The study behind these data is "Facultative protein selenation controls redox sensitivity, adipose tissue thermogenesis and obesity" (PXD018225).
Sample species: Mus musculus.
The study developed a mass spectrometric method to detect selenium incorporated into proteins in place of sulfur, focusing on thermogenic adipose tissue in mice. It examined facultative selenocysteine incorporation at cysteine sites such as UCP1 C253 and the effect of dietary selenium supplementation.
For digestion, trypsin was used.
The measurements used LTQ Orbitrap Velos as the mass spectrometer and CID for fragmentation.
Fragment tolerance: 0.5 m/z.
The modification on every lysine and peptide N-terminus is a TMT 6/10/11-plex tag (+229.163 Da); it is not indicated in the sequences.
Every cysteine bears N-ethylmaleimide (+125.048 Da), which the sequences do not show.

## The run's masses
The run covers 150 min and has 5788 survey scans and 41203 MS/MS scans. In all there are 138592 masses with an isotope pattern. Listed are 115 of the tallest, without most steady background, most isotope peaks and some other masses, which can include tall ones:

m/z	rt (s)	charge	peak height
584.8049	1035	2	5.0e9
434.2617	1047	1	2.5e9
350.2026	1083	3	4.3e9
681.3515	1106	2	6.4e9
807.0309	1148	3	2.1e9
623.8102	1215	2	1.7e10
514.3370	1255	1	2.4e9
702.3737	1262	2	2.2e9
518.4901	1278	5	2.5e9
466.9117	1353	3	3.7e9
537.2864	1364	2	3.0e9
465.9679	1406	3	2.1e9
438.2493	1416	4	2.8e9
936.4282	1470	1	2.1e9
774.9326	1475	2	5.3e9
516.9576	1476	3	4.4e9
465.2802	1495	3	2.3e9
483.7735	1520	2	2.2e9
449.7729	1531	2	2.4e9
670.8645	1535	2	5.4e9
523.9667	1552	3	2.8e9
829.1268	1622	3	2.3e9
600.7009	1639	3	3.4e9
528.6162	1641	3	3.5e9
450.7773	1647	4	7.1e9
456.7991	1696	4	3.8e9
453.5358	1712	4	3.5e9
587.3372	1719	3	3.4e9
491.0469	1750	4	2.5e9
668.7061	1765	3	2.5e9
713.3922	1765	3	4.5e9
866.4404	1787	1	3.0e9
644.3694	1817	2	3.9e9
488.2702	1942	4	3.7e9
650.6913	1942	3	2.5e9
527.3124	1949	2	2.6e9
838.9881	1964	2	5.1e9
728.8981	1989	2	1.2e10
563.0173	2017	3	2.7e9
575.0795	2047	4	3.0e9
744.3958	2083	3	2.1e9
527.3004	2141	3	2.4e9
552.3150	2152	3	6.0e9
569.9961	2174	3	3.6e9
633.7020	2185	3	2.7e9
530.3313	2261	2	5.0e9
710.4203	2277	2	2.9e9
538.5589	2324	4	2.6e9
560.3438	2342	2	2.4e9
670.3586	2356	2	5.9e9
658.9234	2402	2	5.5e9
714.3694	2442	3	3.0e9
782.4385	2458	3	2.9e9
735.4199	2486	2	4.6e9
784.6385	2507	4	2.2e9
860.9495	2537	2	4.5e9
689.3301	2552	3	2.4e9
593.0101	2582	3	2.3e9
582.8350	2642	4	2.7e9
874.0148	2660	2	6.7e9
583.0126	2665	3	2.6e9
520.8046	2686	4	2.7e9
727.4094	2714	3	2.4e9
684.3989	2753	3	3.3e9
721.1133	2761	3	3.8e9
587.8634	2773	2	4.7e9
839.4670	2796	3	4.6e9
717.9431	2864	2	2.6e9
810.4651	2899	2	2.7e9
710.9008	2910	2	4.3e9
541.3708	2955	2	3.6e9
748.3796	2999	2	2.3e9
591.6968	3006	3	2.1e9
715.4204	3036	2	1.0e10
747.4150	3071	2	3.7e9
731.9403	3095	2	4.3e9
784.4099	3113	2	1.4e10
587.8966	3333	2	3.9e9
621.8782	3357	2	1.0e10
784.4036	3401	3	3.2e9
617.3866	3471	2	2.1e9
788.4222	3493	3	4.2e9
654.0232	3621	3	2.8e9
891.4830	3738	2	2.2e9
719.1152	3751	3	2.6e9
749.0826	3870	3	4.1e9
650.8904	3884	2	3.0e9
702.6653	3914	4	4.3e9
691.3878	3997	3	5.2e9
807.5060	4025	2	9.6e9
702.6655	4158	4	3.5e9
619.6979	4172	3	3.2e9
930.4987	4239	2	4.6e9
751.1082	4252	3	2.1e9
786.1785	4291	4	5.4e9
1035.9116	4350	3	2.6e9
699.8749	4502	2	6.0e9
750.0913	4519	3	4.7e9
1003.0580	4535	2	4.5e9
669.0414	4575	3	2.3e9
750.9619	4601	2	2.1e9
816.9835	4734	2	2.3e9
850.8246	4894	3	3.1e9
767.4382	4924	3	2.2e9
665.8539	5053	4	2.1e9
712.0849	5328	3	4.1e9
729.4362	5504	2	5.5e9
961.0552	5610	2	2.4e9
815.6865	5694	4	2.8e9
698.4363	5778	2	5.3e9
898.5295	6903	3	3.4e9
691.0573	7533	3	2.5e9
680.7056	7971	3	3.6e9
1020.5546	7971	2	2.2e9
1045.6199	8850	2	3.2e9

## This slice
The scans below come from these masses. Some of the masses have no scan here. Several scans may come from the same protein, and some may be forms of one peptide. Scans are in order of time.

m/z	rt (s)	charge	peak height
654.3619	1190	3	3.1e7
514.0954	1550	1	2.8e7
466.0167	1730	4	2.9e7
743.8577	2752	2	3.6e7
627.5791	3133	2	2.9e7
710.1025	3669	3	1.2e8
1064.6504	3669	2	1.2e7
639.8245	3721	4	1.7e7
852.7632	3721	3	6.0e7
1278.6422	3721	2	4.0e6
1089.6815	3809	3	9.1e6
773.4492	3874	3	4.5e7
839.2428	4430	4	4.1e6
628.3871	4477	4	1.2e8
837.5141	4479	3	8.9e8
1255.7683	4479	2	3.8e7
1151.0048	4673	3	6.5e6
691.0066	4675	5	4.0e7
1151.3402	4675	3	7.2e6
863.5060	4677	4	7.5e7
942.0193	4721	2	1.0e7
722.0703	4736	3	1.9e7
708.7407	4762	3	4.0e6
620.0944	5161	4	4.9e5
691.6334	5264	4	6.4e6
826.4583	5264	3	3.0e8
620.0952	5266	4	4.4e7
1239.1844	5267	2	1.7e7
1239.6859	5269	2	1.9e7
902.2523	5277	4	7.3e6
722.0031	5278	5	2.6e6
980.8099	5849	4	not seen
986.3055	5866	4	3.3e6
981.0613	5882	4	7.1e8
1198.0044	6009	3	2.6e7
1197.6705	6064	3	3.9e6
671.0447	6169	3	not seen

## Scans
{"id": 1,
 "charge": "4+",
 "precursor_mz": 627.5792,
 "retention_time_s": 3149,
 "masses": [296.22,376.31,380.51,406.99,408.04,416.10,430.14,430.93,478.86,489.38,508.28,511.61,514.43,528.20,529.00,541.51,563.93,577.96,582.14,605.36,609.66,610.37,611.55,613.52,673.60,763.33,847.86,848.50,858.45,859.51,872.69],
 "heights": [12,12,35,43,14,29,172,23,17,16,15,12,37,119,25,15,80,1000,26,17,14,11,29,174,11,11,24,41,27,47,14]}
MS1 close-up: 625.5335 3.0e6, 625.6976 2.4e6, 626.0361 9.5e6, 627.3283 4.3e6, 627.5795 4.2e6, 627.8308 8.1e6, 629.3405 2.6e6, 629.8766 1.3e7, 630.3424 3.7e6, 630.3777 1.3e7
Leading candidate: M(+15.99)DISAPDVDVHGPDWHLK picked at isotope +1
Conf.: fairly confident, 90%
Runners-up: none found
From: AHNAK nucleoprotein (Ahnak, E9Q616)
Fragment matches:
mz,ion
406.99,y4^2
582.14,y13^3
847.86,b14^2

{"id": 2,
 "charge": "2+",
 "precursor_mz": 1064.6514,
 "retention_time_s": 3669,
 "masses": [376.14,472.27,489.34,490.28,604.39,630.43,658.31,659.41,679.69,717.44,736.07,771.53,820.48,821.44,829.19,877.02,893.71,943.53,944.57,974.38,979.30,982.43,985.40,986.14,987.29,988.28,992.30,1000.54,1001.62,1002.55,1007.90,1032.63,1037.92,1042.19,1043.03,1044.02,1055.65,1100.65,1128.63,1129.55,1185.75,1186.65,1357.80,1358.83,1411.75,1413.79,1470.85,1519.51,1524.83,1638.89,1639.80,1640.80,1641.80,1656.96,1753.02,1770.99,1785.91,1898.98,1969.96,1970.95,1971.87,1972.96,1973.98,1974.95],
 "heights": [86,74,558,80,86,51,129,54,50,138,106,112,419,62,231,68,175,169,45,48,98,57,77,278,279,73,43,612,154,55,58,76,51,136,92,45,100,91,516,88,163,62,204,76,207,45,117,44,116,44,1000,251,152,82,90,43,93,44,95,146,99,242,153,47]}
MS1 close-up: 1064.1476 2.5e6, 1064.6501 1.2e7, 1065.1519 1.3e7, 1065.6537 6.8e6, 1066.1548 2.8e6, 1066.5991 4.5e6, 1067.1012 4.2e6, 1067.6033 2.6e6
Leading candidate: IEGELKGPELDLK
Conf.: confident, 99%
Runners-up: none found
From: AHNAK nucleoprotein (Ahnak, E9Q616)
Fragment matches:
mz,ion
1639.80,b11
1000.54,y7
489.34,y2
1128.63,b6
820.48,b11^2
1640.80,b11 M+1
829.19,y11^2
1411.75,b9
1357.80,y8
893.71,y12^2
943.53,y6
1185.75,b7
1001.62,y7 M+1
717.44,y4
658.31,b4
1470.85,y9
1524.83,b10
771.53,b5
736.07,y9^2
1055.65,parent-H2O^2
1785.91,y12
1100.65,a6
1753.02,b12
1129.55,b6 M+1
376.14,y1
604.39,y3
1656.96,y11
490.28,y2 M+1
1358.83,y8 M+1
877.02,b12^2
1186.65,b7 M+1
982.43,y7-H2O
659.41,b4 M+1
630.43,a4
944.57,y6 M+1
1638.89,y11-H2O

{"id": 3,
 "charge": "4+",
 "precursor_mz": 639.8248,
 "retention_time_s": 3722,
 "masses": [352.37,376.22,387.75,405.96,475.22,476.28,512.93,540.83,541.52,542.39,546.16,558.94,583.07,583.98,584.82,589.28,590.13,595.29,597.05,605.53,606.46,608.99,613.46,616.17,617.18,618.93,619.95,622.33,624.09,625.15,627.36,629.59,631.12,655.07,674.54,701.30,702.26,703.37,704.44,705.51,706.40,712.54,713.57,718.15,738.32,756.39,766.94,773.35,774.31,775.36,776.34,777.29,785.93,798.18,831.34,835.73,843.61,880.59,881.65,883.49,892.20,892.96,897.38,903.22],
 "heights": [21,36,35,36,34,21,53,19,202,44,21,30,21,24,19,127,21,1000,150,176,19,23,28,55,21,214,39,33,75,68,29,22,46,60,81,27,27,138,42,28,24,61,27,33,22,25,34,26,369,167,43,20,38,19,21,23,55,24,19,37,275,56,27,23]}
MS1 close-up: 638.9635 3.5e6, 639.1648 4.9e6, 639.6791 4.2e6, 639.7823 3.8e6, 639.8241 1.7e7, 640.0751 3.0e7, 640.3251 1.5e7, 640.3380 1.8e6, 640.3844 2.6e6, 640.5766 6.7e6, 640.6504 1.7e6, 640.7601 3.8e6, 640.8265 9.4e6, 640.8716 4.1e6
Leading candidate: MDINAPDM(+15.99)DVQGPDWHLK
Conf.: confident, 99%
Runners-up: none found
From: AHNAK nucleoprotein (Ahnak, E9Q616)
Fragment matches:
mz,ion
595.29,y13^3
774.31,b5
892.20,y13^2
618.93,y14^3
541.52,y7^2
605.53,y8^2
775.36,b5 M+1
703.37,b4
589.28,b3
674.54,b10^2
704.44,b4 M+1
376.22,y1
590.13,b3 M+1

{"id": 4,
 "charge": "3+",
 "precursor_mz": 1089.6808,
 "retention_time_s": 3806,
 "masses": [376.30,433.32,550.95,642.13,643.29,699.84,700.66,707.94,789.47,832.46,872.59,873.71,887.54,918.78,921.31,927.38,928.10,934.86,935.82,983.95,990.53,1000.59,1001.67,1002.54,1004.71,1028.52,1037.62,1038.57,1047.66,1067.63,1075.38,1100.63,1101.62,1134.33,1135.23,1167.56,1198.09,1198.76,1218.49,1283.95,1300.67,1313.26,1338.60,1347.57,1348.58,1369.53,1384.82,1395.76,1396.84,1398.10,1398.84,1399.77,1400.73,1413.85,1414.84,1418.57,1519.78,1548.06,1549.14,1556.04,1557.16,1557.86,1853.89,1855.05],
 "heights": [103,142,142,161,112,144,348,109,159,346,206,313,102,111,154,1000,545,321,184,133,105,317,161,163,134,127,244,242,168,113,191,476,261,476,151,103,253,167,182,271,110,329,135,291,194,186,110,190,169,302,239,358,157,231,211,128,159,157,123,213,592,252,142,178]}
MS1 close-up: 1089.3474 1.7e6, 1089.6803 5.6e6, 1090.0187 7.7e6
Leading candidate: IKGDLDISIPKPEGDLKGPK picked at isotope +1
Conf.: confident, 99%
Runners-up: none found
From: AHNAK nucleoprotein (Ahnak, E9Q616)
Fragment matches:
mz,ion
927.38,y11^2
1100.63,b6
700.66,b2
934.86,b11^2
1000.59,y5
1283.95,y18^2
1101.62,b6 M+1
1198.09,y16^2
1398.84,y9
1413.85,b9
1414.84,b9 M+1
872.59,b4
1395.76,b9-H2O
1047.66,b13^2
1001.67,y5 M+1
699.84,y9^2
550.95,b6^2
983.95,y12^2
1067.63,b14-NH3^2 or b14-H2O^2
1300.67,b8
707.94,b9^2
376.30,y1
887.54,y4

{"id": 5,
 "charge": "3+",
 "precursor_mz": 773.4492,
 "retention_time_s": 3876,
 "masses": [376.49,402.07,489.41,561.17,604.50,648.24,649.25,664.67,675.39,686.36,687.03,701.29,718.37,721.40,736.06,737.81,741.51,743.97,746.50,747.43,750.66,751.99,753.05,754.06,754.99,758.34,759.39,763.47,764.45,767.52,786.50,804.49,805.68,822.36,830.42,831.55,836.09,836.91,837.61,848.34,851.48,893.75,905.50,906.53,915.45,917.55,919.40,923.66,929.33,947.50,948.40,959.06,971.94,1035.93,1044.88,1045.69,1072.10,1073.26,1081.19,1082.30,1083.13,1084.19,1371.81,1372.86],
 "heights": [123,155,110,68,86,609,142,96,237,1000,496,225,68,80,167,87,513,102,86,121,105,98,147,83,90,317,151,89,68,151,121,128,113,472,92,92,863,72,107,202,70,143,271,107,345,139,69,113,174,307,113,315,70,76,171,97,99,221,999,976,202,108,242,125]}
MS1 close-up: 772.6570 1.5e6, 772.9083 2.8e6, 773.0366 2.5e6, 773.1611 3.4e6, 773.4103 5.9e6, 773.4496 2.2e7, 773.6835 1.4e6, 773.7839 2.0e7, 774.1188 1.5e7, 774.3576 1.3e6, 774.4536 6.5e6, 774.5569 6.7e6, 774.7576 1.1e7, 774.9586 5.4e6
Leading candidate: GDMDVTVPKLEGELK
Conf.: confident, 99%
Runners-up: none found
From: AHNAK nucleoprotein (Ahnak, E9Q616)
Fragment matches:
mz,ion
686.36,y8^2
836.09,y11^2
648.24,b4
822.36,b11^2
915.45,b13^2
758.34,b10^2
959.06,y13^2
947.50,b7
1371.81,y8
675.39,y4
701.29,b9^2
848.34,b6
736.06,y9^2
402.07,b2
767.52,parent-H2O^3
893.75,y12^2
649.25,b4 M+1
917.55,y6
804.49,y5
1372.86,y8 M+1
747.43,b5
786.50,y10^2 or y5-H2O
948.40,b7 M+1
489.41,y2
830.42,b6-H2O
971.94,b14^2
919.40,a7

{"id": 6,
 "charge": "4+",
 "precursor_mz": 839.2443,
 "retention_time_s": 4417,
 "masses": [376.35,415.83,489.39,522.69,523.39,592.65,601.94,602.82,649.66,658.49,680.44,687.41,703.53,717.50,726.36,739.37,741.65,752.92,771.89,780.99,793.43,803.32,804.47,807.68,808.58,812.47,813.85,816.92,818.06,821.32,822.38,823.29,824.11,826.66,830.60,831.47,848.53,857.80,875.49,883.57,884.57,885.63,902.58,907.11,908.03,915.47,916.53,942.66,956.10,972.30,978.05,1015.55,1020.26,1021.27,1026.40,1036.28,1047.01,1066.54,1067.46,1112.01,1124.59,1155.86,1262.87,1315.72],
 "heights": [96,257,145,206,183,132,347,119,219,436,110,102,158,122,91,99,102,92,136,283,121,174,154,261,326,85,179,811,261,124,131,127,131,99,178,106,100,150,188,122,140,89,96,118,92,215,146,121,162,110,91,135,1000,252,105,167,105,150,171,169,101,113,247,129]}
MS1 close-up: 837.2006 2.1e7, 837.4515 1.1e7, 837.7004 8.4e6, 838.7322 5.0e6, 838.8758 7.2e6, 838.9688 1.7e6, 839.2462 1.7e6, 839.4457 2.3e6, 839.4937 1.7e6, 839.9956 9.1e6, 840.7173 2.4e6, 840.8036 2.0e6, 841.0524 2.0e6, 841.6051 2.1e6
Leading candidate: GKADVDASLPEVEGGVKVPDVDIK
Conf.: confident, 99%
Runners-up: none found
From: AHNAK nucleoprotein (Ahnak, E9Q616)
Fragment matches:
mz,ion
1020.26,y15^2
658.49,b9^2
601.94,b8^2
415.83,b4^2
1262.87,y20^2
915.47,y6
830.60,b4
703.53,y4
857.80,y12^2
916.53,y6 M+1
489.39,y2
1315.72,b9
821.32,b12^2
942.66,b15^2
907.11,y13^2
1155.86,y18^2
831.47,b4 M+1
687.41,a3
376.35,y1

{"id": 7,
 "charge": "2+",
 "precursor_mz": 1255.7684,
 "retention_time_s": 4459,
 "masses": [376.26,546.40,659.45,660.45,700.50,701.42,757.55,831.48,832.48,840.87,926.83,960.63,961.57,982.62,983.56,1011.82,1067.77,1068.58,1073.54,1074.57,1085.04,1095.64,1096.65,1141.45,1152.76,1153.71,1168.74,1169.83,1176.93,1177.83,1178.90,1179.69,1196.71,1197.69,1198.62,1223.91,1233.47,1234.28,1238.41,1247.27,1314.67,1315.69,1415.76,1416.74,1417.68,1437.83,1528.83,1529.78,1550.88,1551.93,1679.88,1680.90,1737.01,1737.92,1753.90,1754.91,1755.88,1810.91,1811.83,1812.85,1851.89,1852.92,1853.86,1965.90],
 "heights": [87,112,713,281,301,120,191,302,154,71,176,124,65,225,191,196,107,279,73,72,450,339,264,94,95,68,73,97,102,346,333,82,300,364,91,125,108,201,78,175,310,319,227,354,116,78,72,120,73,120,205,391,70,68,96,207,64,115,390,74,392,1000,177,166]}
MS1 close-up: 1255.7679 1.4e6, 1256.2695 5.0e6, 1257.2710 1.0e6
Leading candidate: LKGPQITGPSLEGDLGLK
Conf.: confident, 99%
Runners-up: none found
From: AHNAK nucleoprotein (Ahnak, E9Q616)
Fragment matches:
mz,ion
659.45,y4
1085.04,y17^2
1851.89,b14
1095.64,b6
1315.69,y11 M+1
1314.67,y11
831.48,y6
700.50,b2
1196.71,b7
660.45,y4 M+1
1096.65,b6 M+1
1415.76,y12
982.62,b5
1679.88,b12
1011.82,b16^2
757.55,b3
832.48,y6 M+1
960.63,y7
701.42,b2 M+1
1810.91,y16
546.40,y3
1067.77,a6
1753.90,y15
376.26,y1
1437.83,b10
1168.74,a7
1550.88,b11
1073.54,y8
1528.83,y13
1737.01,b13
1737.92,b13 M+1
961.57,y7 M+1

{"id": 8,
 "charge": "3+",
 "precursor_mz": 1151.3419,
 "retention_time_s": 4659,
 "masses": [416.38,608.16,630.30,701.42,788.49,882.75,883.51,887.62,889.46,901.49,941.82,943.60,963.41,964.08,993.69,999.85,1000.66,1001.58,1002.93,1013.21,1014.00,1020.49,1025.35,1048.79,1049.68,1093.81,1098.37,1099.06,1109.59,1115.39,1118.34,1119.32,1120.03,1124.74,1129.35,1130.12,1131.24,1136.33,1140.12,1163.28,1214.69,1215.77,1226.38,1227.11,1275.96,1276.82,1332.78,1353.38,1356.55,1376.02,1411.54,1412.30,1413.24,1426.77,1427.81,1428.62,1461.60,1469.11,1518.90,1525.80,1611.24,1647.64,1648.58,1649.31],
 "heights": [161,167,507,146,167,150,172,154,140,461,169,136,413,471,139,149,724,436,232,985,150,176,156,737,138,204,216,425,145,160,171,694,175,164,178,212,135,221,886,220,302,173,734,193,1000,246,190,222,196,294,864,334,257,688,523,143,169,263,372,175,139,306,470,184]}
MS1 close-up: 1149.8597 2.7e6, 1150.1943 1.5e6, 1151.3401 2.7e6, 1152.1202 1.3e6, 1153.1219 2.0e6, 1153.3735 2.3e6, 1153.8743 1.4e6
Leading candidate: ADVDASLPEVEGGVKVPDVDIKGPK picked at isotope +1
Conf.: confident, 99%
Runners-up: none found
From: AHNAK nucleoprotein (Ahnak, E9Q616)
Fragment matches:
mz,ion
1275.96,y18^2
1013.21,b16^2
1411.54,y21^2
1048.79,y14^2
1226.38,b20^2 or b10
1000.66,y5
1119.32,b18^2
1426.77,y9
1427.81,y9 M+1
630.30,b4
901.49,b7
1001.58,y5 M+1
963.41,b15^2
1214.69,y7
1376.02,y20^2
1469.11,y22^2
1227.11,y17^2
1332.78,y19^2
1525.80,y10
1215.77,y7 M+1
883.51,b7-H2O
1461.60,b22^2
608.16,y7^2
788.49,b6
1115.39,y6
887.62,y4
701.42,b5
993.69,b23^3

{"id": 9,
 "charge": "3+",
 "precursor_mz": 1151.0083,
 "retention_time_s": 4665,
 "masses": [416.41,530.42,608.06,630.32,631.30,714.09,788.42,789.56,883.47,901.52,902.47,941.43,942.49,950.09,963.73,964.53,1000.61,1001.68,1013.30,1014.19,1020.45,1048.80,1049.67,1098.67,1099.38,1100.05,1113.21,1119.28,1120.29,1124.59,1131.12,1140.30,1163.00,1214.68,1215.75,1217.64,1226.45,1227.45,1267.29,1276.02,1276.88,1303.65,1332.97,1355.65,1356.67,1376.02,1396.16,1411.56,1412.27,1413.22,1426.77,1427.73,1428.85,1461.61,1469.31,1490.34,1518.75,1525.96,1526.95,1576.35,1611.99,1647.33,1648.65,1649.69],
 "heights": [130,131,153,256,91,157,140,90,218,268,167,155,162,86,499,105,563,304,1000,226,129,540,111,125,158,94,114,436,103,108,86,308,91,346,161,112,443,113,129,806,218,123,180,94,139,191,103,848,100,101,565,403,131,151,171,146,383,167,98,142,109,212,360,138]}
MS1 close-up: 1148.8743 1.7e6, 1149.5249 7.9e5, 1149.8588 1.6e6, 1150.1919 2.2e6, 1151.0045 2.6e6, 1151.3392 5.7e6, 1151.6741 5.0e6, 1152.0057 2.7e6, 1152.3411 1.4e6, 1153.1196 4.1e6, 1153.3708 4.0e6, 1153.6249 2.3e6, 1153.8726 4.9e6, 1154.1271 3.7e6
Leading candidate: ADVDASLPEVEGGVKVPDVDIKGPK
Conf.: confident, 99%
Runners-up: none found
From: AHNAK nucleoprotein (Ahnak, E9Q616)
Fragment matches:
mz,ion
1013.30,b16^2
1411.56,y21^2
1276.02,y18^2
1426.77,y9
1000.61,y5
1048.80,y14^2
963.73,b15^2
1226.45,b10 or b20^2
1119.28,b18^2
1427.73,y9 M+1
1518.75,y23^2
1214.68,y7
1001.68,y5 M+1
901.52,b7
630.32,b4
883.47,b7-H2O
1376.02,y20^2
1525.96,y10
902.47,b7 M+1
1215.75,y7 M+1
714.09,y9^2
941.43,y21^3
608.06,y7^2
1461.61,b22^2
1576.35,y24^2
788.42,b6
530.42,y3
1098.67,y6-NH3
1113.21,y15^2
1526.95,y10 M+1
1355.65,b11
1163.00,y16^2
631.30,b4 M+1
789.56,b6 M+1

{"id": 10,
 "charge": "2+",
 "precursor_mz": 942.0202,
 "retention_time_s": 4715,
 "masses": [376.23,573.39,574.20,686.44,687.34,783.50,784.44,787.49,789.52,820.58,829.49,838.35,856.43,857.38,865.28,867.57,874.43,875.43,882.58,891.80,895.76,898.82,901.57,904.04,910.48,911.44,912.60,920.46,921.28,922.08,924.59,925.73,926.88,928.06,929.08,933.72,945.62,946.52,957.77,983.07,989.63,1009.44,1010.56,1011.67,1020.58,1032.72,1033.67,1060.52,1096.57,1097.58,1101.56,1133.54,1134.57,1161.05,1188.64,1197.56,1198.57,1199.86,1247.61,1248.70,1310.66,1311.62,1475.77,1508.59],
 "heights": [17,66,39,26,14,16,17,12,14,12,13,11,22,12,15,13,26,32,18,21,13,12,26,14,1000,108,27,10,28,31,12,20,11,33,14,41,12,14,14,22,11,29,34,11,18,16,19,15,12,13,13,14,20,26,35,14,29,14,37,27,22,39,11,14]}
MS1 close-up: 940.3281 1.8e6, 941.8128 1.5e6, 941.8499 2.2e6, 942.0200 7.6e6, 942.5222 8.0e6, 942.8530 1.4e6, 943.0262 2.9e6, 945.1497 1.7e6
Leading candidate: DIDITSPEFM(+15.99)IK
Conf.: fairly confident, 90%
Runners-up: none found
From: AHNAK nucleoprotein (Ahnak, E9Q616)
Fragment matches:
mz,ion
573.39,b3
1247.61,b9
1009.44,y6
1248.70,b9 M+1
686.44,b4
874.43,b6
1310.66,y9
856.43,b6-H2O
687.34,b4 M+1
857.38,b6-H2O M+1

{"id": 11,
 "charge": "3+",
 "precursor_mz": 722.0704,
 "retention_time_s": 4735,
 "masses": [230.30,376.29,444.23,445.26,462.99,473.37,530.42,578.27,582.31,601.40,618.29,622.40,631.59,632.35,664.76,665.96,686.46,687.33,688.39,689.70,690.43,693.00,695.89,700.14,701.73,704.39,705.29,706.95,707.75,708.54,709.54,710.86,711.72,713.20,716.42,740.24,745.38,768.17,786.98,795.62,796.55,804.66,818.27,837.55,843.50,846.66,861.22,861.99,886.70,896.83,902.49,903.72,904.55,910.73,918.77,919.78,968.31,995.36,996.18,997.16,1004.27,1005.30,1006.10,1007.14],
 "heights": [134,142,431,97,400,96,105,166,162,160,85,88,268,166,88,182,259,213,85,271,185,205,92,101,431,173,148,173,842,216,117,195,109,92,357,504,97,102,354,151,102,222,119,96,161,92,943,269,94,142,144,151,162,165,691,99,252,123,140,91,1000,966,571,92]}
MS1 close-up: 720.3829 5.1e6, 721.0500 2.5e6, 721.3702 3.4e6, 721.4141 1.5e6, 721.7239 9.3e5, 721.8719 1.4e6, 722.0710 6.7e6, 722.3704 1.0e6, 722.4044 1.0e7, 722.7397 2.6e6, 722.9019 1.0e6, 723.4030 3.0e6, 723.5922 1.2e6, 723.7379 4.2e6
Leading candidate: VDIETPNLEGTLTGPK with a sodium ion in place of a proton (+21.982 Da) (unlocalised)
Conf.: fairly confident, 90%
Runners-up: none found
From: AHNAK nucleoprotein (Ahnak, E9Q616)
Fragment matches:
mz,ion
861.22,y14^2
918.77,y15^2
740.24,y12^2
444.23,b2
716.42,parent-H2O^3
689.70,y11^2
686.46,b4
804.66,y13^2
710.86,b11^2
902.49,y7
376.29,y1
818.27,b13^2
530.42,y3
445.26,b2 M+1
473.37,y2
846.66,b14^2

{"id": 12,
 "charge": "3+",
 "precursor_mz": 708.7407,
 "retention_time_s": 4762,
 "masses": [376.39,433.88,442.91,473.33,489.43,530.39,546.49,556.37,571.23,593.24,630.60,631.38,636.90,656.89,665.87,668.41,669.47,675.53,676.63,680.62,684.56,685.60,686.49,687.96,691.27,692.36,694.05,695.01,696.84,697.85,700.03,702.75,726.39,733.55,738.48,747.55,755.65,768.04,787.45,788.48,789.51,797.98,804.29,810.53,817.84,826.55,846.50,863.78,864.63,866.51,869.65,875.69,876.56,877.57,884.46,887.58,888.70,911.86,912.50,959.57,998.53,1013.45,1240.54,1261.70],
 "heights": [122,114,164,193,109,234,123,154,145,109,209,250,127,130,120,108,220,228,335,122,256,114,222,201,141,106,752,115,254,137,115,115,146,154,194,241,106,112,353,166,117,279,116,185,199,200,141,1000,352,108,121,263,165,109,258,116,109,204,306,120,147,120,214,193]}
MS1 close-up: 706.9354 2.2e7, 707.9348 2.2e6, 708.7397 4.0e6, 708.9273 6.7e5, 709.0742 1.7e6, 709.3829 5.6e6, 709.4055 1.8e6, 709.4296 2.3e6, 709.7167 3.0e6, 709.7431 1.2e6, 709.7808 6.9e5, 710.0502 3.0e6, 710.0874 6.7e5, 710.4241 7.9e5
Relative to scan 11, this peptide measures about 39.99 Da lighter. Recurring here: scan 11's b4, y1, y2 and y3. Shifted by that mass, divided by the ion's charge: that scan's b13^2 to 797.98, b14^2 to 826.55, y11^2 to 669.47.
Leading candidate: VDIETPNLEGT(-18.01)LTGPK
Conf.: tentative, 60%
Runners-up: VDIETPNLEGTLT(-18.01)GPK, doubtful, 10%
Localization is not certain.
From: AHNAK nucleoprotein (Ahnak, E9Q616), if the peptide is right
Fragment matches (first sequence):
mz,ion
787.45,b5
797.98,b13^2
884.46,y7 or b6
631.38,y4
747.55,b12^2
530.39,y3
686.49,b4
669.47,y11^2
1240.54,b9 or y10
826.55,b14^2
473.33,y2
788.48,b5 M+1
442.91,y7^2 or b6^2
556.37,b8^2
998.53,b7
376.39,y1
1013.45,y8
668.41,b4-H2O

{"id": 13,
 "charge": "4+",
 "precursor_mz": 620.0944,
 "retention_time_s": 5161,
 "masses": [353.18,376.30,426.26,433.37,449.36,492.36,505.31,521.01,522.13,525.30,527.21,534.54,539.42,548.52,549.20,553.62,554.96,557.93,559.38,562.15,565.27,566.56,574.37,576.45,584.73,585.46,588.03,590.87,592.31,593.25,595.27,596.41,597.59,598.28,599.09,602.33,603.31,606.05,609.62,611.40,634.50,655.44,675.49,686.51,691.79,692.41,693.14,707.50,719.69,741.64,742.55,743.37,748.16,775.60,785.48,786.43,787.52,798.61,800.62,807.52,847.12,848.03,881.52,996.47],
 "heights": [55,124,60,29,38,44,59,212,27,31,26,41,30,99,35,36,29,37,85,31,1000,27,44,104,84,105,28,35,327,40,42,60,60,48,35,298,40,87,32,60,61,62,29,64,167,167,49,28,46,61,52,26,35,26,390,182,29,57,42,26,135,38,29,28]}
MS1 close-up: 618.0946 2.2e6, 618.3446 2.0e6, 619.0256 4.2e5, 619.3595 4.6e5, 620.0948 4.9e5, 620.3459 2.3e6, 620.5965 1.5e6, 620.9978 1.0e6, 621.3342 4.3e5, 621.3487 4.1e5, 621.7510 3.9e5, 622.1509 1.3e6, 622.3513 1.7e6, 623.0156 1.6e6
Leading candidate: LDIDVPNVDVQGPELHMK
Conf.: confident, 99%
Runners-up: none found
From: AHNAK nucleoprotein (Ahnak, E9Q616)
Fragment matches:
mz,ion
565.27,y13^3
785.48,b5
521.01,y7^2
786.43,b5 M+1
691.79,y10^2
847.12,y13^2
376.30,y1
548.52,b8^2
606.05,b9^2
584.73,y8^2
686.51,b4
996.47,b7

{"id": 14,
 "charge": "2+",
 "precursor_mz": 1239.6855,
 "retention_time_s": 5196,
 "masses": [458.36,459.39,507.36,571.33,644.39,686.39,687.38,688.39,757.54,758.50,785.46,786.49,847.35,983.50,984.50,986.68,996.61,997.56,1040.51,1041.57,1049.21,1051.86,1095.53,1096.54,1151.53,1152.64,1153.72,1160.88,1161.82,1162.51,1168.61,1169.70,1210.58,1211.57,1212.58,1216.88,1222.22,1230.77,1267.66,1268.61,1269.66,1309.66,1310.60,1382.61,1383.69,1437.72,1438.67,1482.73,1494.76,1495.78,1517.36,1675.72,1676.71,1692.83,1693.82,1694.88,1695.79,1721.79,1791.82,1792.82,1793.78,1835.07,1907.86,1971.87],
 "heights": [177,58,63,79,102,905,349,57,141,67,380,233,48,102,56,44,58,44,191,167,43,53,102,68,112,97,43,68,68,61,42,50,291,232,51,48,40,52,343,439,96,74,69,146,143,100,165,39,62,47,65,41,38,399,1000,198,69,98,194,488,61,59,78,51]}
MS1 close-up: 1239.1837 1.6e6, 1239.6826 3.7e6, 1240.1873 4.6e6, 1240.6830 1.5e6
Leading candidate: LDIDVPNVDVQ(+0.98)GPELHMK
Conf.: tentative, 45%
Runners-up: LDIDVPNVDVQGPELHMK picked at isotope +1, doubtful, 35%; LDIDVPN(+0.98)VDVQGPELHMK, doubtful, 10%
A deamidated peptide is hard to tell from a heavier isotope of the unmodified one.
From: AHNAK nucleoprotein (Ahnak, E9Q616)
Fragment matches (first sequence):
mz,ion
1693.82,y13
686.39,b4
1792.82,y14
1268.61,y9
785.46,b5
687.38,b4 M+1
1210.58,b9
786.49,b5 M+1
1211.57,b9 M+1
1694.88,y13 M+1
1040.51,y7
458.36,b2
1438.67,b11
1383.69,y10
757.54,y4
1151.53,y8-H2O
983.50,y6
644.39,y3
1095.53,b8
1721.79,b14
1152.64,y8-H2O M+1
1269.66,y9 M+1
571.33,b3
1907.86,y15
1309.66,b10
1310.60,b10 M+1
1096.54,b8 M+1
758.50,y4 M+1
507.36,y2
1793.78,y14 M+1
1835.07,b15
459.39,b2 M+1
996.61,b7
984.50,y6 M+1
1230.77,parent-H2O^2
1971.87,b16
1169.70,y8
847.35,y13^2
1495.78,b12
997.56,b7 M+1
1675.72,y13-H2O
1482.73,y11

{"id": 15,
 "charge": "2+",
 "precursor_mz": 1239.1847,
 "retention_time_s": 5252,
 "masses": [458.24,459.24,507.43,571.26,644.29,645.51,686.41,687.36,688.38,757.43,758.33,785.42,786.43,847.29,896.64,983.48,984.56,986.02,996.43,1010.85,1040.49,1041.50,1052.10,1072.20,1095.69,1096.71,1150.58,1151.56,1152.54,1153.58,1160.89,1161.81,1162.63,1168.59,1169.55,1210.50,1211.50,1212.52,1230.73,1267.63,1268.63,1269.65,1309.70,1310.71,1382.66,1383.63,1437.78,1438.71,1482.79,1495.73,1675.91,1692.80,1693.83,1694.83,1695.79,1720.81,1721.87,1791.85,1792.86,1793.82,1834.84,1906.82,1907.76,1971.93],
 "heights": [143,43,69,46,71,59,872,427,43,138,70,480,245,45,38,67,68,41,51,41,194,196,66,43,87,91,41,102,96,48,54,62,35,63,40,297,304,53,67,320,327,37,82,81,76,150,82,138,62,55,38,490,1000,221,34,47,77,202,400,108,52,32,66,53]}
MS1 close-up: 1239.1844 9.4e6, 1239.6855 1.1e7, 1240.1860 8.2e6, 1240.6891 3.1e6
Same neutral mass as scan 13, in a different charge state, but 2 min later. Recurring here: scan 13's b4, b5 and b7.
Leading candidate: LDIDVPNVDVQGPELHMK
Conf.: confident, 99%
Runners-up: none found
From: AHNAK nucleoprotein (Ahnak, E9Q616)
Fragment matches:
mz,ion
686.41,b4
1692.80,y13
785.42,b5
687.36,b4 M+1
1267.63,y9
1210.50,b9
786.43,b5 M+1
1791.85,y14
1040.49,y7
458.24,b2
757.43,y4
1151.56,y8-NH3
1095.69,b8
1309.70,b10
1437.78,b11
1310.71,b10 M+1
1382.66,y10
644.29,y3
758.33,y4 M+1
507.43,y2
983.48,y6
1168.59,y8
996.43,b7
1720.81,b14
571.26,b3
459.24,b2 M+1
1150.58,y8-H2O
986.02,b16^2
1169.55,y8 M+1
896.64,y14^2
1675.91,y13-NH3
1906.82,y15

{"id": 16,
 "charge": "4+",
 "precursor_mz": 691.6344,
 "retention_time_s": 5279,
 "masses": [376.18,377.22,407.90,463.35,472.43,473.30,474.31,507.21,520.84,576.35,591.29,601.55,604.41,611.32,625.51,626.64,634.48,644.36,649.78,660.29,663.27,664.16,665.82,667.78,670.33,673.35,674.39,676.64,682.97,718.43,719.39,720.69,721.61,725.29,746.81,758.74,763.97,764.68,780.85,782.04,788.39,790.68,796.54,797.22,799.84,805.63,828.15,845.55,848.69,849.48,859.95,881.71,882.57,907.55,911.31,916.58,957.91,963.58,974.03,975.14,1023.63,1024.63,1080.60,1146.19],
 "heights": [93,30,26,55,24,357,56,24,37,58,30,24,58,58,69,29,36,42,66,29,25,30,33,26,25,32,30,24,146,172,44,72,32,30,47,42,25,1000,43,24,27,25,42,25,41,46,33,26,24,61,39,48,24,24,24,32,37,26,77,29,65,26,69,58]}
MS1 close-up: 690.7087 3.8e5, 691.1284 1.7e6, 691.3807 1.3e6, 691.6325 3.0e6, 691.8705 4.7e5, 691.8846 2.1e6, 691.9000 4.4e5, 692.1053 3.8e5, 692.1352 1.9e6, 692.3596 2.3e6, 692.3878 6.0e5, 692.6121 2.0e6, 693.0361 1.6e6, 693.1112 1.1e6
Leading candidate: FSMPSLKGEGPELDVNMPK
Conf.: confident, 99%
Runners-up: none found
From: AHNAK nucleoprotein (Ahnak, E9Q616)
Fragment matches:
mz,ion
473.30,y2
718.43,y4
376.18,y1
604.41,y3
474.31,y2 M+1
719.39,y4 M+1

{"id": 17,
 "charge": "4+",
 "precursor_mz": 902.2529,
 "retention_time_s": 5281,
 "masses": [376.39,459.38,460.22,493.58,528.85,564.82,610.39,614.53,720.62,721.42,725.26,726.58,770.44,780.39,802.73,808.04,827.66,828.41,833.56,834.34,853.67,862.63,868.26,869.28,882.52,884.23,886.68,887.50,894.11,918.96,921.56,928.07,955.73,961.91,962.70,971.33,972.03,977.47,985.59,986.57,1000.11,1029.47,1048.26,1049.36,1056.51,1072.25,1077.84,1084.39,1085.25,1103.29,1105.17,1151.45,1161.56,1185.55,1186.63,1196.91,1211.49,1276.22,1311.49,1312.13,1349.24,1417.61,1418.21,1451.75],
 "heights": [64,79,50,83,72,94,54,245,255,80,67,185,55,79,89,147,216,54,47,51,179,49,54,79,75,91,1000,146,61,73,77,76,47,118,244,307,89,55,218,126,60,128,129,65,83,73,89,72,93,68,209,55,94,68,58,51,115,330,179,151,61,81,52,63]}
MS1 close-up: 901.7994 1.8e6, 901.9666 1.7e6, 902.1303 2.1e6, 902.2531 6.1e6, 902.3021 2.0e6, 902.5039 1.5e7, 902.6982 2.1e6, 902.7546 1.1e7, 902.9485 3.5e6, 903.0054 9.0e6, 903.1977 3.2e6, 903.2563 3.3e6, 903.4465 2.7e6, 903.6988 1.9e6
Leading candidate: LEGEIKVPDVDISSPGINVEAPDIHM(+15.99)K
Conf.: confident, 99%
Runners-up: none found
From: AHNAK nucleoprotein (Ahnak, E9Q616)
Fragment matches:
mz,ion
971.33,b14^2
720.62,b9^2
614.53,b7^2
985.59,y6
827.66,b11^2
1311.49,b21^2
1048.26,b16^2
986.57,y6 M+1
1211.49,b19^2
1161.56,b18^2
564.82,b6^2
884.23,b12^2
1077.84,b26^3
1056.51,y7
493.58,y6^2
1417.61,b23^2
528.85,y7^2
1084.39,y18^2
1185.55,y8
376.39,y1
1186.63,y8 M+1
1418.21,y22^2
833.56,y13^2

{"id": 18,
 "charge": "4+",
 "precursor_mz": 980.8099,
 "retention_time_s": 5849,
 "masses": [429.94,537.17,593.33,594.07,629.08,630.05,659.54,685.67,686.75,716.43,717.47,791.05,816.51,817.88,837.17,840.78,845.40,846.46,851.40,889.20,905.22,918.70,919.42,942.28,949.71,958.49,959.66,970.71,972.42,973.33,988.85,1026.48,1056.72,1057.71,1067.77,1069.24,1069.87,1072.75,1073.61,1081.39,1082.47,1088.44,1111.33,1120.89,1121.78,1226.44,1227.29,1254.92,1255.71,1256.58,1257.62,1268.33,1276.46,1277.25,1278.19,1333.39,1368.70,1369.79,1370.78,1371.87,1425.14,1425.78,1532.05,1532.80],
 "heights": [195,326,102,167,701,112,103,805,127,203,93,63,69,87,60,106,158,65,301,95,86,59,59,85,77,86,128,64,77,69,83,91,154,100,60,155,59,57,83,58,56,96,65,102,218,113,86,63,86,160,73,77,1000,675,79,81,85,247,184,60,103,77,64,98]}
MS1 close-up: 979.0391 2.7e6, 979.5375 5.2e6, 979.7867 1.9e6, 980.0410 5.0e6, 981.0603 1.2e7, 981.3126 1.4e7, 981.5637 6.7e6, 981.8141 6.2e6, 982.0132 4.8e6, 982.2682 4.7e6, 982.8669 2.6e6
Leading candidate: VKGDVDLALPNVEGDLKGPEIDIEGPEGK
Conf.: confident, 99%
Runners-up: none found
From: AHNAK nucleoprotein (Ahnak, E9Q616)
Fragment matches:
mz,ion
1276.46,y20^2
685.67,b9^2 or y15^3
629.08,b8^2
537.17,b6^2 or y8^2
851.40,y20^3
1369.79,b9
716.43,y5
429.94,b4^2
1370.78,b9 M+1
1256.58,b8
845.40,y6
1069.24,b24^3
1056.72,y16^2
1226.44,b17^2
840.78,b12^2
1425.14,y23^2
659.54,y4
593.33,b7^2
889.20,y21^3
717.47,y5 M+1
817.88,b17^3
958.49,y7
905.22,b13^2
1368.70,y22^2
988.85,y24^3
1073.61,y8
1257.62,b8 M+1
846.46,y6 M+1
1532.05,y25^2
970.71,y14^2
1254.92,b18^2
791.05,b11^2
1072.75,b6

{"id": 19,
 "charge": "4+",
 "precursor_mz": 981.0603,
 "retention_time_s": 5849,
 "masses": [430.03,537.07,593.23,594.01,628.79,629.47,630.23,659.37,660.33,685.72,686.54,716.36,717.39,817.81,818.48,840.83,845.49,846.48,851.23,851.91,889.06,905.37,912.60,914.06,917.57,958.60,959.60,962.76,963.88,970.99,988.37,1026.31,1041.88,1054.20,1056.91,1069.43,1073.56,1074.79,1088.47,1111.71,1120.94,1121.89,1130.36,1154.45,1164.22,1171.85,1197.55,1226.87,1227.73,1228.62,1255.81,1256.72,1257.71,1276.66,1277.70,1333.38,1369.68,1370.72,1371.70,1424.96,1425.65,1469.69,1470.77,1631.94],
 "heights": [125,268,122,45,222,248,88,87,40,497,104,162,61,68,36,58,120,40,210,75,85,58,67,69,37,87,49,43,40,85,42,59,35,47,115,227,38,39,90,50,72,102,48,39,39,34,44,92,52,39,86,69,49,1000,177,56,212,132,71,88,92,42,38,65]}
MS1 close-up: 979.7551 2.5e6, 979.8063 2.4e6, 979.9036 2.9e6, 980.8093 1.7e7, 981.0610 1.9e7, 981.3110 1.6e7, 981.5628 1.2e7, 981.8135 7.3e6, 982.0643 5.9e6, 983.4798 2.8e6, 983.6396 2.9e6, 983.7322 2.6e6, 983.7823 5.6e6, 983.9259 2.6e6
Relative to scan 18, this peptide measures about 1.00 Da heavier. Shared peaks include that scan's y4, y5, y6, y7, y8, y14^2, y16^2 and y20^2.
Leading candidate: VKGDVDLALPN(+0.98)VEGDLKGPEIDIEGPEGK
Conf.: tentative, 55%
Runners-up: VKGDVDLALPNVEGDLKGPEIDIEGPEGK picked at isotope +1, doubtful, 30%
A deamidated peptide is hard to tell from a heavier isotope of the unmodified one.
From: AHNAK nucleoprotein (Ahnak, E9Q616)
Fragment matches (first sequence):
mz,ion
1276.66,y20^2
685.72,b9^2 or y15^3
537.07,b6^2
1069.43,b24^3
628.79,b8^2
716.36,y5
430.03,b4^2
593.23,b7^2
845.49,y6
1056.91,y16^2
1425.65,y23^2
1226.87,b17^2
1088.47,b25^3
1424.96,b21^2
659.37,y4
958.60,y7
970.99,y14^2
914.06,y13^2
1631.94,b25^2
717.39,y5 M+1
1333.38,y21^2
959.60,y7 M+1
1469.69,y12
846.48,y6 M+1
660.33,y4 M+1
1073.56,y8
1470.77,y12 M+1

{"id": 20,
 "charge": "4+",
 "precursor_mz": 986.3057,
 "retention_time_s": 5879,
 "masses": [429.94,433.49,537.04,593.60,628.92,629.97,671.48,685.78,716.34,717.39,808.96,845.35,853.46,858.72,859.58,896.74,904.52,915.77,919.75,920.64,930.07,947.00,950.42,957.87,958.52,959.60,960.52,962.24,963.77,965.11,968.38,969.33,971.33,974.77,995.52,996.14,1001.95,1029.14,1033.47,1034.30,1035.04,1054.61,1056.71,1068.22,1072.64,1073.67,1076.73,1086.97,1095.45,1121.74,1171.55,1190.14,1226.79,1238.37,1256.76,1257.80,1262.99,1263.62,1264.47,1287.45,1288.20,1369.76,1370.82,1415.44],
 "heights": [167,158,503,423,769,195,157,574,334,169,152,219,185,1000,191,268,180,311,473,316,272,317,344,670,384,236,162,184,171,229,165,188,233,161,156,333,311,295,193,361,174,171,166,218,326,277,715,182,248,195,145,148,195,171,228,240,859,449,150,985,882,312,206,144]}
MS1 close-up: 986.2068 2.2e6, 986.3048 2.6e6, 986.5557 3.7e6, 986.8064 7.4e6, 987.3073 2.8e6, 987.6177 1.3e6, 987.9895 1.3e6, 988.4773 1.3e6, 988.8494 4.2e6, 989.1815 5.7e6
Relative to scan 18, this peptide measures about 21.98 Da heavier. The peaks in common include scan 18's b6, b7^2, b8, b8^2, b9, y5, y6 and y7. Shifted by that mass, divided by the ion's charge: scan 18's y20^2 to 1287.45, y24^3 to 996.14.
Leading candidate: VKGDVDLALPNVEGDLKGPEIDIEGPEGK, carrying a sodium ion in place of a proton (+21.982 Da) at an undetermined site
Conf.: fairly confident, 90%
Runners-up: none found
From: AHNAK nucleoprotein (Ahnak, E9Q616)
Fragment matches:
mz,ion
858.72,y20^3 or b4
1287.45,y20^2
628.92,b8^2
685.78,b9^2
537.04,b6^2
919.75,b20^3 or y22^3
593.60,b7^2
958.52,y7
716.34,y5
996.14,y24^3
1072.64,b6
1369.76,b9
1029.14,y25^3
1095.45,b25^3
959.60,y7 M+1
1256.76,b8
845.35,y6
1370.82,b9 M+1
1033.47,b23^3
1054.61,b6-H2O
717.39,y5 M+1
429.94,b4^2
433.49,y2

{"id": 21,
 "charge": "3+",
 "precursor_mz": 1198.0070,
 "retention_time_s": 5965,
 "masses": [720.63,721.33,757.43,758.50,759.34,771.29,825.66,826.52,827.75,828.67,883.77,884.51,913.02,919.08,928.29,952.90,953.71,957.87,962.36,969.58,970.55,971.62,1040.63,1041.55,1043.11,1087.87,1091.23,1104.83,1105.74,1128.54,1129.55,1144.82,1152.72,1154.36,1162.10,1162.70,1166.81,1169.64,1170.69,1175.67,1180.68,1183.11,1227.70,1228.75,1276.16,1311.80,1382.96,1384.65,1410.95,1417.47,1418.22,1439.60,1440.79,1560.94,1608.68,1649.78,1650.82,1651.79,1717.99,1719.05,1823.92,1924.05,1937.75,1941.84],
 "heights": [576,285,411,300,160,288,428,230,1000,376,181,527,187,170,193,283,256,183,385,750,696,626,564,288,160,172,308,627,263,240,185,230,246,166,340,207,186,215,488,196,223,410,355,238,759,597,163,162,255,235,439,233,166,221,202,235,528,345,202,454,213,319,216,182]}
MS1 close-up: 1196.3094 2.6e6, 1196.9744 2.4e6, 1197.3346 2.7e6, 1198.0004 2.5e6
Leading candidate: LEGEIKVPDVDISSPGINVEAPDIHMK picked at isotope +2
Conf.: leaning, 75%
Runners-up: LEGEIKVPDVDISSPGIN(+0.98)VEAPDIHMK picked at isotope +1, doubtful, 25%
A deamidated peptide is hard to tell from a heavier isotope of the unmodified one.
From: AHNAK nucleoprotein (Ahnak, E9Q616)
Fragment matches (first sequence):
mz,ion
827.75,b11^2
1276.16,b20^2
969.58,y6
1104.83,b17^2
720.63,b9^2
1040.63,y7
884.51,b12^2
825.66,y13^2
757.43,y4
1227.70,b7
1162.10,b18^2
771.29,b5
1041.55,y7 M+1
1152.72,b18-H2O^2 or y8-NH3
1128.54,b6
1228.75,b7 M+1
1649.78,y13
1417.47,b23^2
1169.64,y8
1823.92,y15
1129.55,b6 M+1
1382.96,y10

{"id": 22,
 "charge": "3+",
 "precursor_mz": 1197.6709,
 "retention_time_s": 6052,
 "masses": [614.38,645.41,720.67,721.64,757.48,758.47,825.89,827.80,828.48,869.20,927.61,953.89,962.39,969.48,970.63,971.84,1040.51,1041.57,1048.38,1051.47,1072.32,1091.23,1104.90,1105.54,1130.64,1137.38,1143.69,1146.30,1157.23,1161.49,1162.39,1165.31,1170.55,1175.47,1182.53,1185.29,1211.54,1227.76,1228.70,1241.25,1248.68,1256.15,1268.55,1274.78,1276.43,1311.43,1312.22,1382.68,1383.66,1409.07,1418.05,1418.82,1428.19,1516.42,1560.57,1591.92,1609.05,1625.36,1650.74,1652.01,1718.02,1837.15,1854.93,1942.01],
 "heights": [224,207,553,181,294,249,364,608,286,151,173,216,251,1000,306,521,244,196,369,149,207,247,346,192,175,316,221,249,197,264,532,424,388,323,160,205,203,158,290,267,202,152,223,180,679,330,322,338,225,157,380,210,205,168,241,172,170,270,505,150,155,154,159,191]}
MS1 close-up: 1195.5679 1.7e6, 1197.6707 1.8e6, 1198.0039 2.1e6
Against scan 17, the neutral mass is about 14.99 Da lighter. Shared peaks include scan 17's b7^2, b9^2, b11^2, b16^2, b19^2, b21^2 and b23^2. Moved by the same mass, divided by the ion's charge: scan 17's y13^2 to 825.89.
Leading candidate: LEGEIKVPDVDISSPGIN(+0.98)VEAPDIHMK
Conf.: leaning, 70%
Runners-up: LEGEIKVPDVDISSPGINVEAPDIHMK picked at isotope +1, doubtful, 20%
A deamidated peptide is hard to tell from a heavier isotope of the unmodified one.
From: AHNAK nucleoprotein (Ahnak, E9Q616)
Fragment matches (first sequence):
mz,ion
969.48,y6
1276.43,b20^2
827.80,b11^2
720.67,b9^2
1162.39,b18^2
1650.74,y13
1418.05,b23^2
1048.38,b16^2
825.89,y13^2
1104.90,b17^2
1311.43,b21^2
970.63,y6 M+1
757.48,y4
1040.51,y7
1560.57,y25^2
614.38,b7^2
1268.55,y9
1211.54,b19^2
1041.57,y7 M+1
927.61,b13^2
1182.53,y20^2
1227.76,b7

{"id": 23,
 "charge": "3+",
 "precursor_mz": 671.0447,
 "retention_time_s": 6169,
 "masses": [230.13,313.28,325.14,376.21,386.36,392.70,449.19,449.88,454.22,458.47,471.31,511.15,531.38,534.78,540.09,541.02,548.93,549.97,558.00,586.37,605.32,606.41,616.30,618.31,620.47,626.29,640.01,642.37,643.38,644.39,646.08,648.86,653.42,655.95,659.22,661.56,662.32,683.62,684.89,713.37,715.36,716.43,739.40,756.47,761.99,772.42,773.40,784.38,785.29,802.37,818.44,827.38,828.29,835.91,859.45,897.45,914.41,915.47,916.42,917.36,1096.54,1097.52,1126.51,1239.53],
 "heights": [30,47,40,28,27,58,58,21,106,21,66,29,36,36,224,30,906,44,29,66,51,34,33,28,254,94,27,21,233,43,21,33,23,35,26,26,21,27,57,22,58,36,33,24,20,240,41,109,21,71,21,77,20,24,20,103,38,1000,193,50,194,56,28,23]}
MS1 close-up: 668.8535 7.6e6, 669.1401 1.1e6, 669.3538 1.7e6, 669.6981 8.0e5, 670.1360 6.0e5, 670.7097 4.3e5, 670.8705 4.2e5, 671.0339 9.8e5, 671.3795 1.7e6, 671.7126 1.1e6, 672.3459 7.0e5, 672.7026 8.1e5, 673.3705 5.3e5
Leading candidate: GDVDVSIPNIEGD(-18.01)LK
Conf.: leaning, 80%
Runners-up: none found
From: AHNAK nucleoprotein (Ahnak, E9Q616), if the peptide is right
Fragment matches:
mz,ion
915.47,b7
548.93,y8^2
620.47,b10^2
772.42,y5
643.38,y4
540.09,y8-H2O^2 or y8-NH3^2
1096.54,y8
916.42,b7 M+1
784.38,b6-H2O
897.45,b7-H2O
626.29,y4-NH3
802.37,b6
471.31,y2-H2O
586.37,y3
715.36,b5
684.89,b11^2
1097.52,y8 M+1
605.32,y9^2
644.39,y4 M+1
773.40,y5 M+1
616.30,b4
648.86,y10^2
1126.51,b9
376.21,y1
713.37,b12^2
785.29,b6-H2O M+1
818.44,b14^2
761.99,b13^2

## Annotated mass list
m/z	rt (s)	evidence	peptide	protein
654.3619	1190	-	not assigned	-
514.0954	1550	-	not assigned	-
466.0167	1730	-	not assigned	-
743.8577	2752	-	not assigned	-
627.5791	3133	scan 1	M(+15.99)DISAPDVDVHGPDWHLK picked at isotope +1	Ahnak
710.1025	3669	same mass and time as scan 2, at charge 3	IEGELKGPELDLK	Ahnak
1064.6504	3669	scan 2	IEGELKGPELDLK	Ahnak
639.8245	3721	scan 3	MDINAPDM(+15.99)DVQGPDWHLK	Ahnak
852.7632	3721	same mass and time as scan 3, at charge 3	MDINAPDM(+15.99)DVQGPDWHLK	Ahnak
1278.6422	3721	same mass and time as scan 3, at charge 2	MDINAPDM(+15.99)DVQGPDWHLK	Ahnak
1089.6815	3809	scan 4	IKGDLDISIPKPEGDLKGPK picked at isotope +1	Ahnak
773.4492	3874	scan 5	GDMDVTVPKLEGELK	Ahnak
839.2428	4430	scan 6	GKADVDASLPEVEGGVKVPDVDIK	Ahnak
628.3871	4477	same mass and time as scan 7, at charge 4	LKGPQITGPSLEGDLGLK	Ahnak
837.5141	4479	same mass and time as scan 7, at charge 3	LKGPQITGPSLEGDLGLK	Ahnak
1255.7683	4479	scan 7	LKGPQITGPSLEGDLGLK	Ahnak
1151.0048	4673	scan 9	ADVDASLPEVEGGVKVPDVDIKGPK	Ahnak
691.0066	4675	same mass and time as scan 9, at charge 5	ADVDASLPEVEGGVKVPDVDIKGPK	Ahnak
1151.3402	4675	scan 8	ADVDASLPEVEGGVKVPDVDIKGPK picked at isotope +1	Ahnak
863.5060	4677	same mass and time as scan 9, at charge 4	ADVDASLPEVEGGVKVPDVDIKGPK	Ahnak
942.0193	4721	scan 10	DIDITSPEFM(+15.99)IK	Ahnak
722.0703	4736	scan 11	VDIETPNLEGTLTGPK + a sodium ion in place of a proton (+21.982 Da) (site open)	Ahnak
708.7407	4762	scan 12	VDIETPNLEGT(-18.01)LTGPK (uncertain)	Ahnak, if the peptide is right
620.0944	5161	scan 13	LDIDVPNVDVQGPELHMK	Ahnak
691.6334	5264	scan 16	FSMPSLKGEGPELDVNMPK	Ahnak
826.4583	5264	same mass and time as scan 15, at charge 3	LDIDVPNVDVQGPELHMK	Ahnak
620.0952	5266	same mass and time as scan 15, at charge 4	LDIDVPNVDVQGPELHMK	Ahnak
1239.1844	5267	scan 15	LDIDVPNVDVQGPELHMK	Ahnak
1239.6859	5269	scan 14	LDIDVPNVDVQ(+0.98)GPELHMK (uncertain)	Ahnak
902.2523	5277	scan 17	LEGEIKVPDVDISSPGINVEAPDIHM(+15.99)K	Ahnak
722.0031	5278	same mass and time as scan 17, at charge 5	LEGEIKVPDVDISSPGINVEAPDIHM(+15.99)K	Ahnak
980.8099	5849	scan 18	VKGDVDLALPNVEGDLKGPEIDIEGPEGK	Ahnak
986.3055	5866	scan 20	VKGDVDLALPNVEGDLKGPEIDIEGPEGK with a sodium ion in place of a proton (+21.982 Da) (unlocalised)	Ahnak
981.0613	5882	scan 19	VKGDVDLALPN(+0.98)VEGDLKGPEIDIEGPEGK (uncertain)	Ahnak
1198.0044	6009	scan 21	LEGEIKVPDVDISSPGINVEAPDIHMK picked at isotope +2 (uncertain)	Ahnak
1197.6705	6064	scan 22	LEGEIKVPDVDISSPGIN(+0.98)VEAPDIHMK (uncertain)	Ahnak
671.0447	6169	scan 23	GDVDVSIPNIEGD(-18.01)LK (uncertain)	Ahnak, if the peptide is right

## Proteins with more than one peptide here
- Scans 1, 2, 3, 4, 5, 6, 7, 8, 9, 10, 11, 13, 14, 15, 16, 17, 18, 19, 20, 21 and 22: 14 peptides of AHNAK nucleoprotein (Ahnak, E9Q616). These scans cover residues 173-184, 376-393, 547-562, 858-875, 1005-1023, 1359-1376, 1460-1486, 1983-1997, 2321-2333, 3948-3965, 4251-4279, 4311-4330 and 4893-4919 of its 5656 residues. Scans 12 and 23 may belong here too.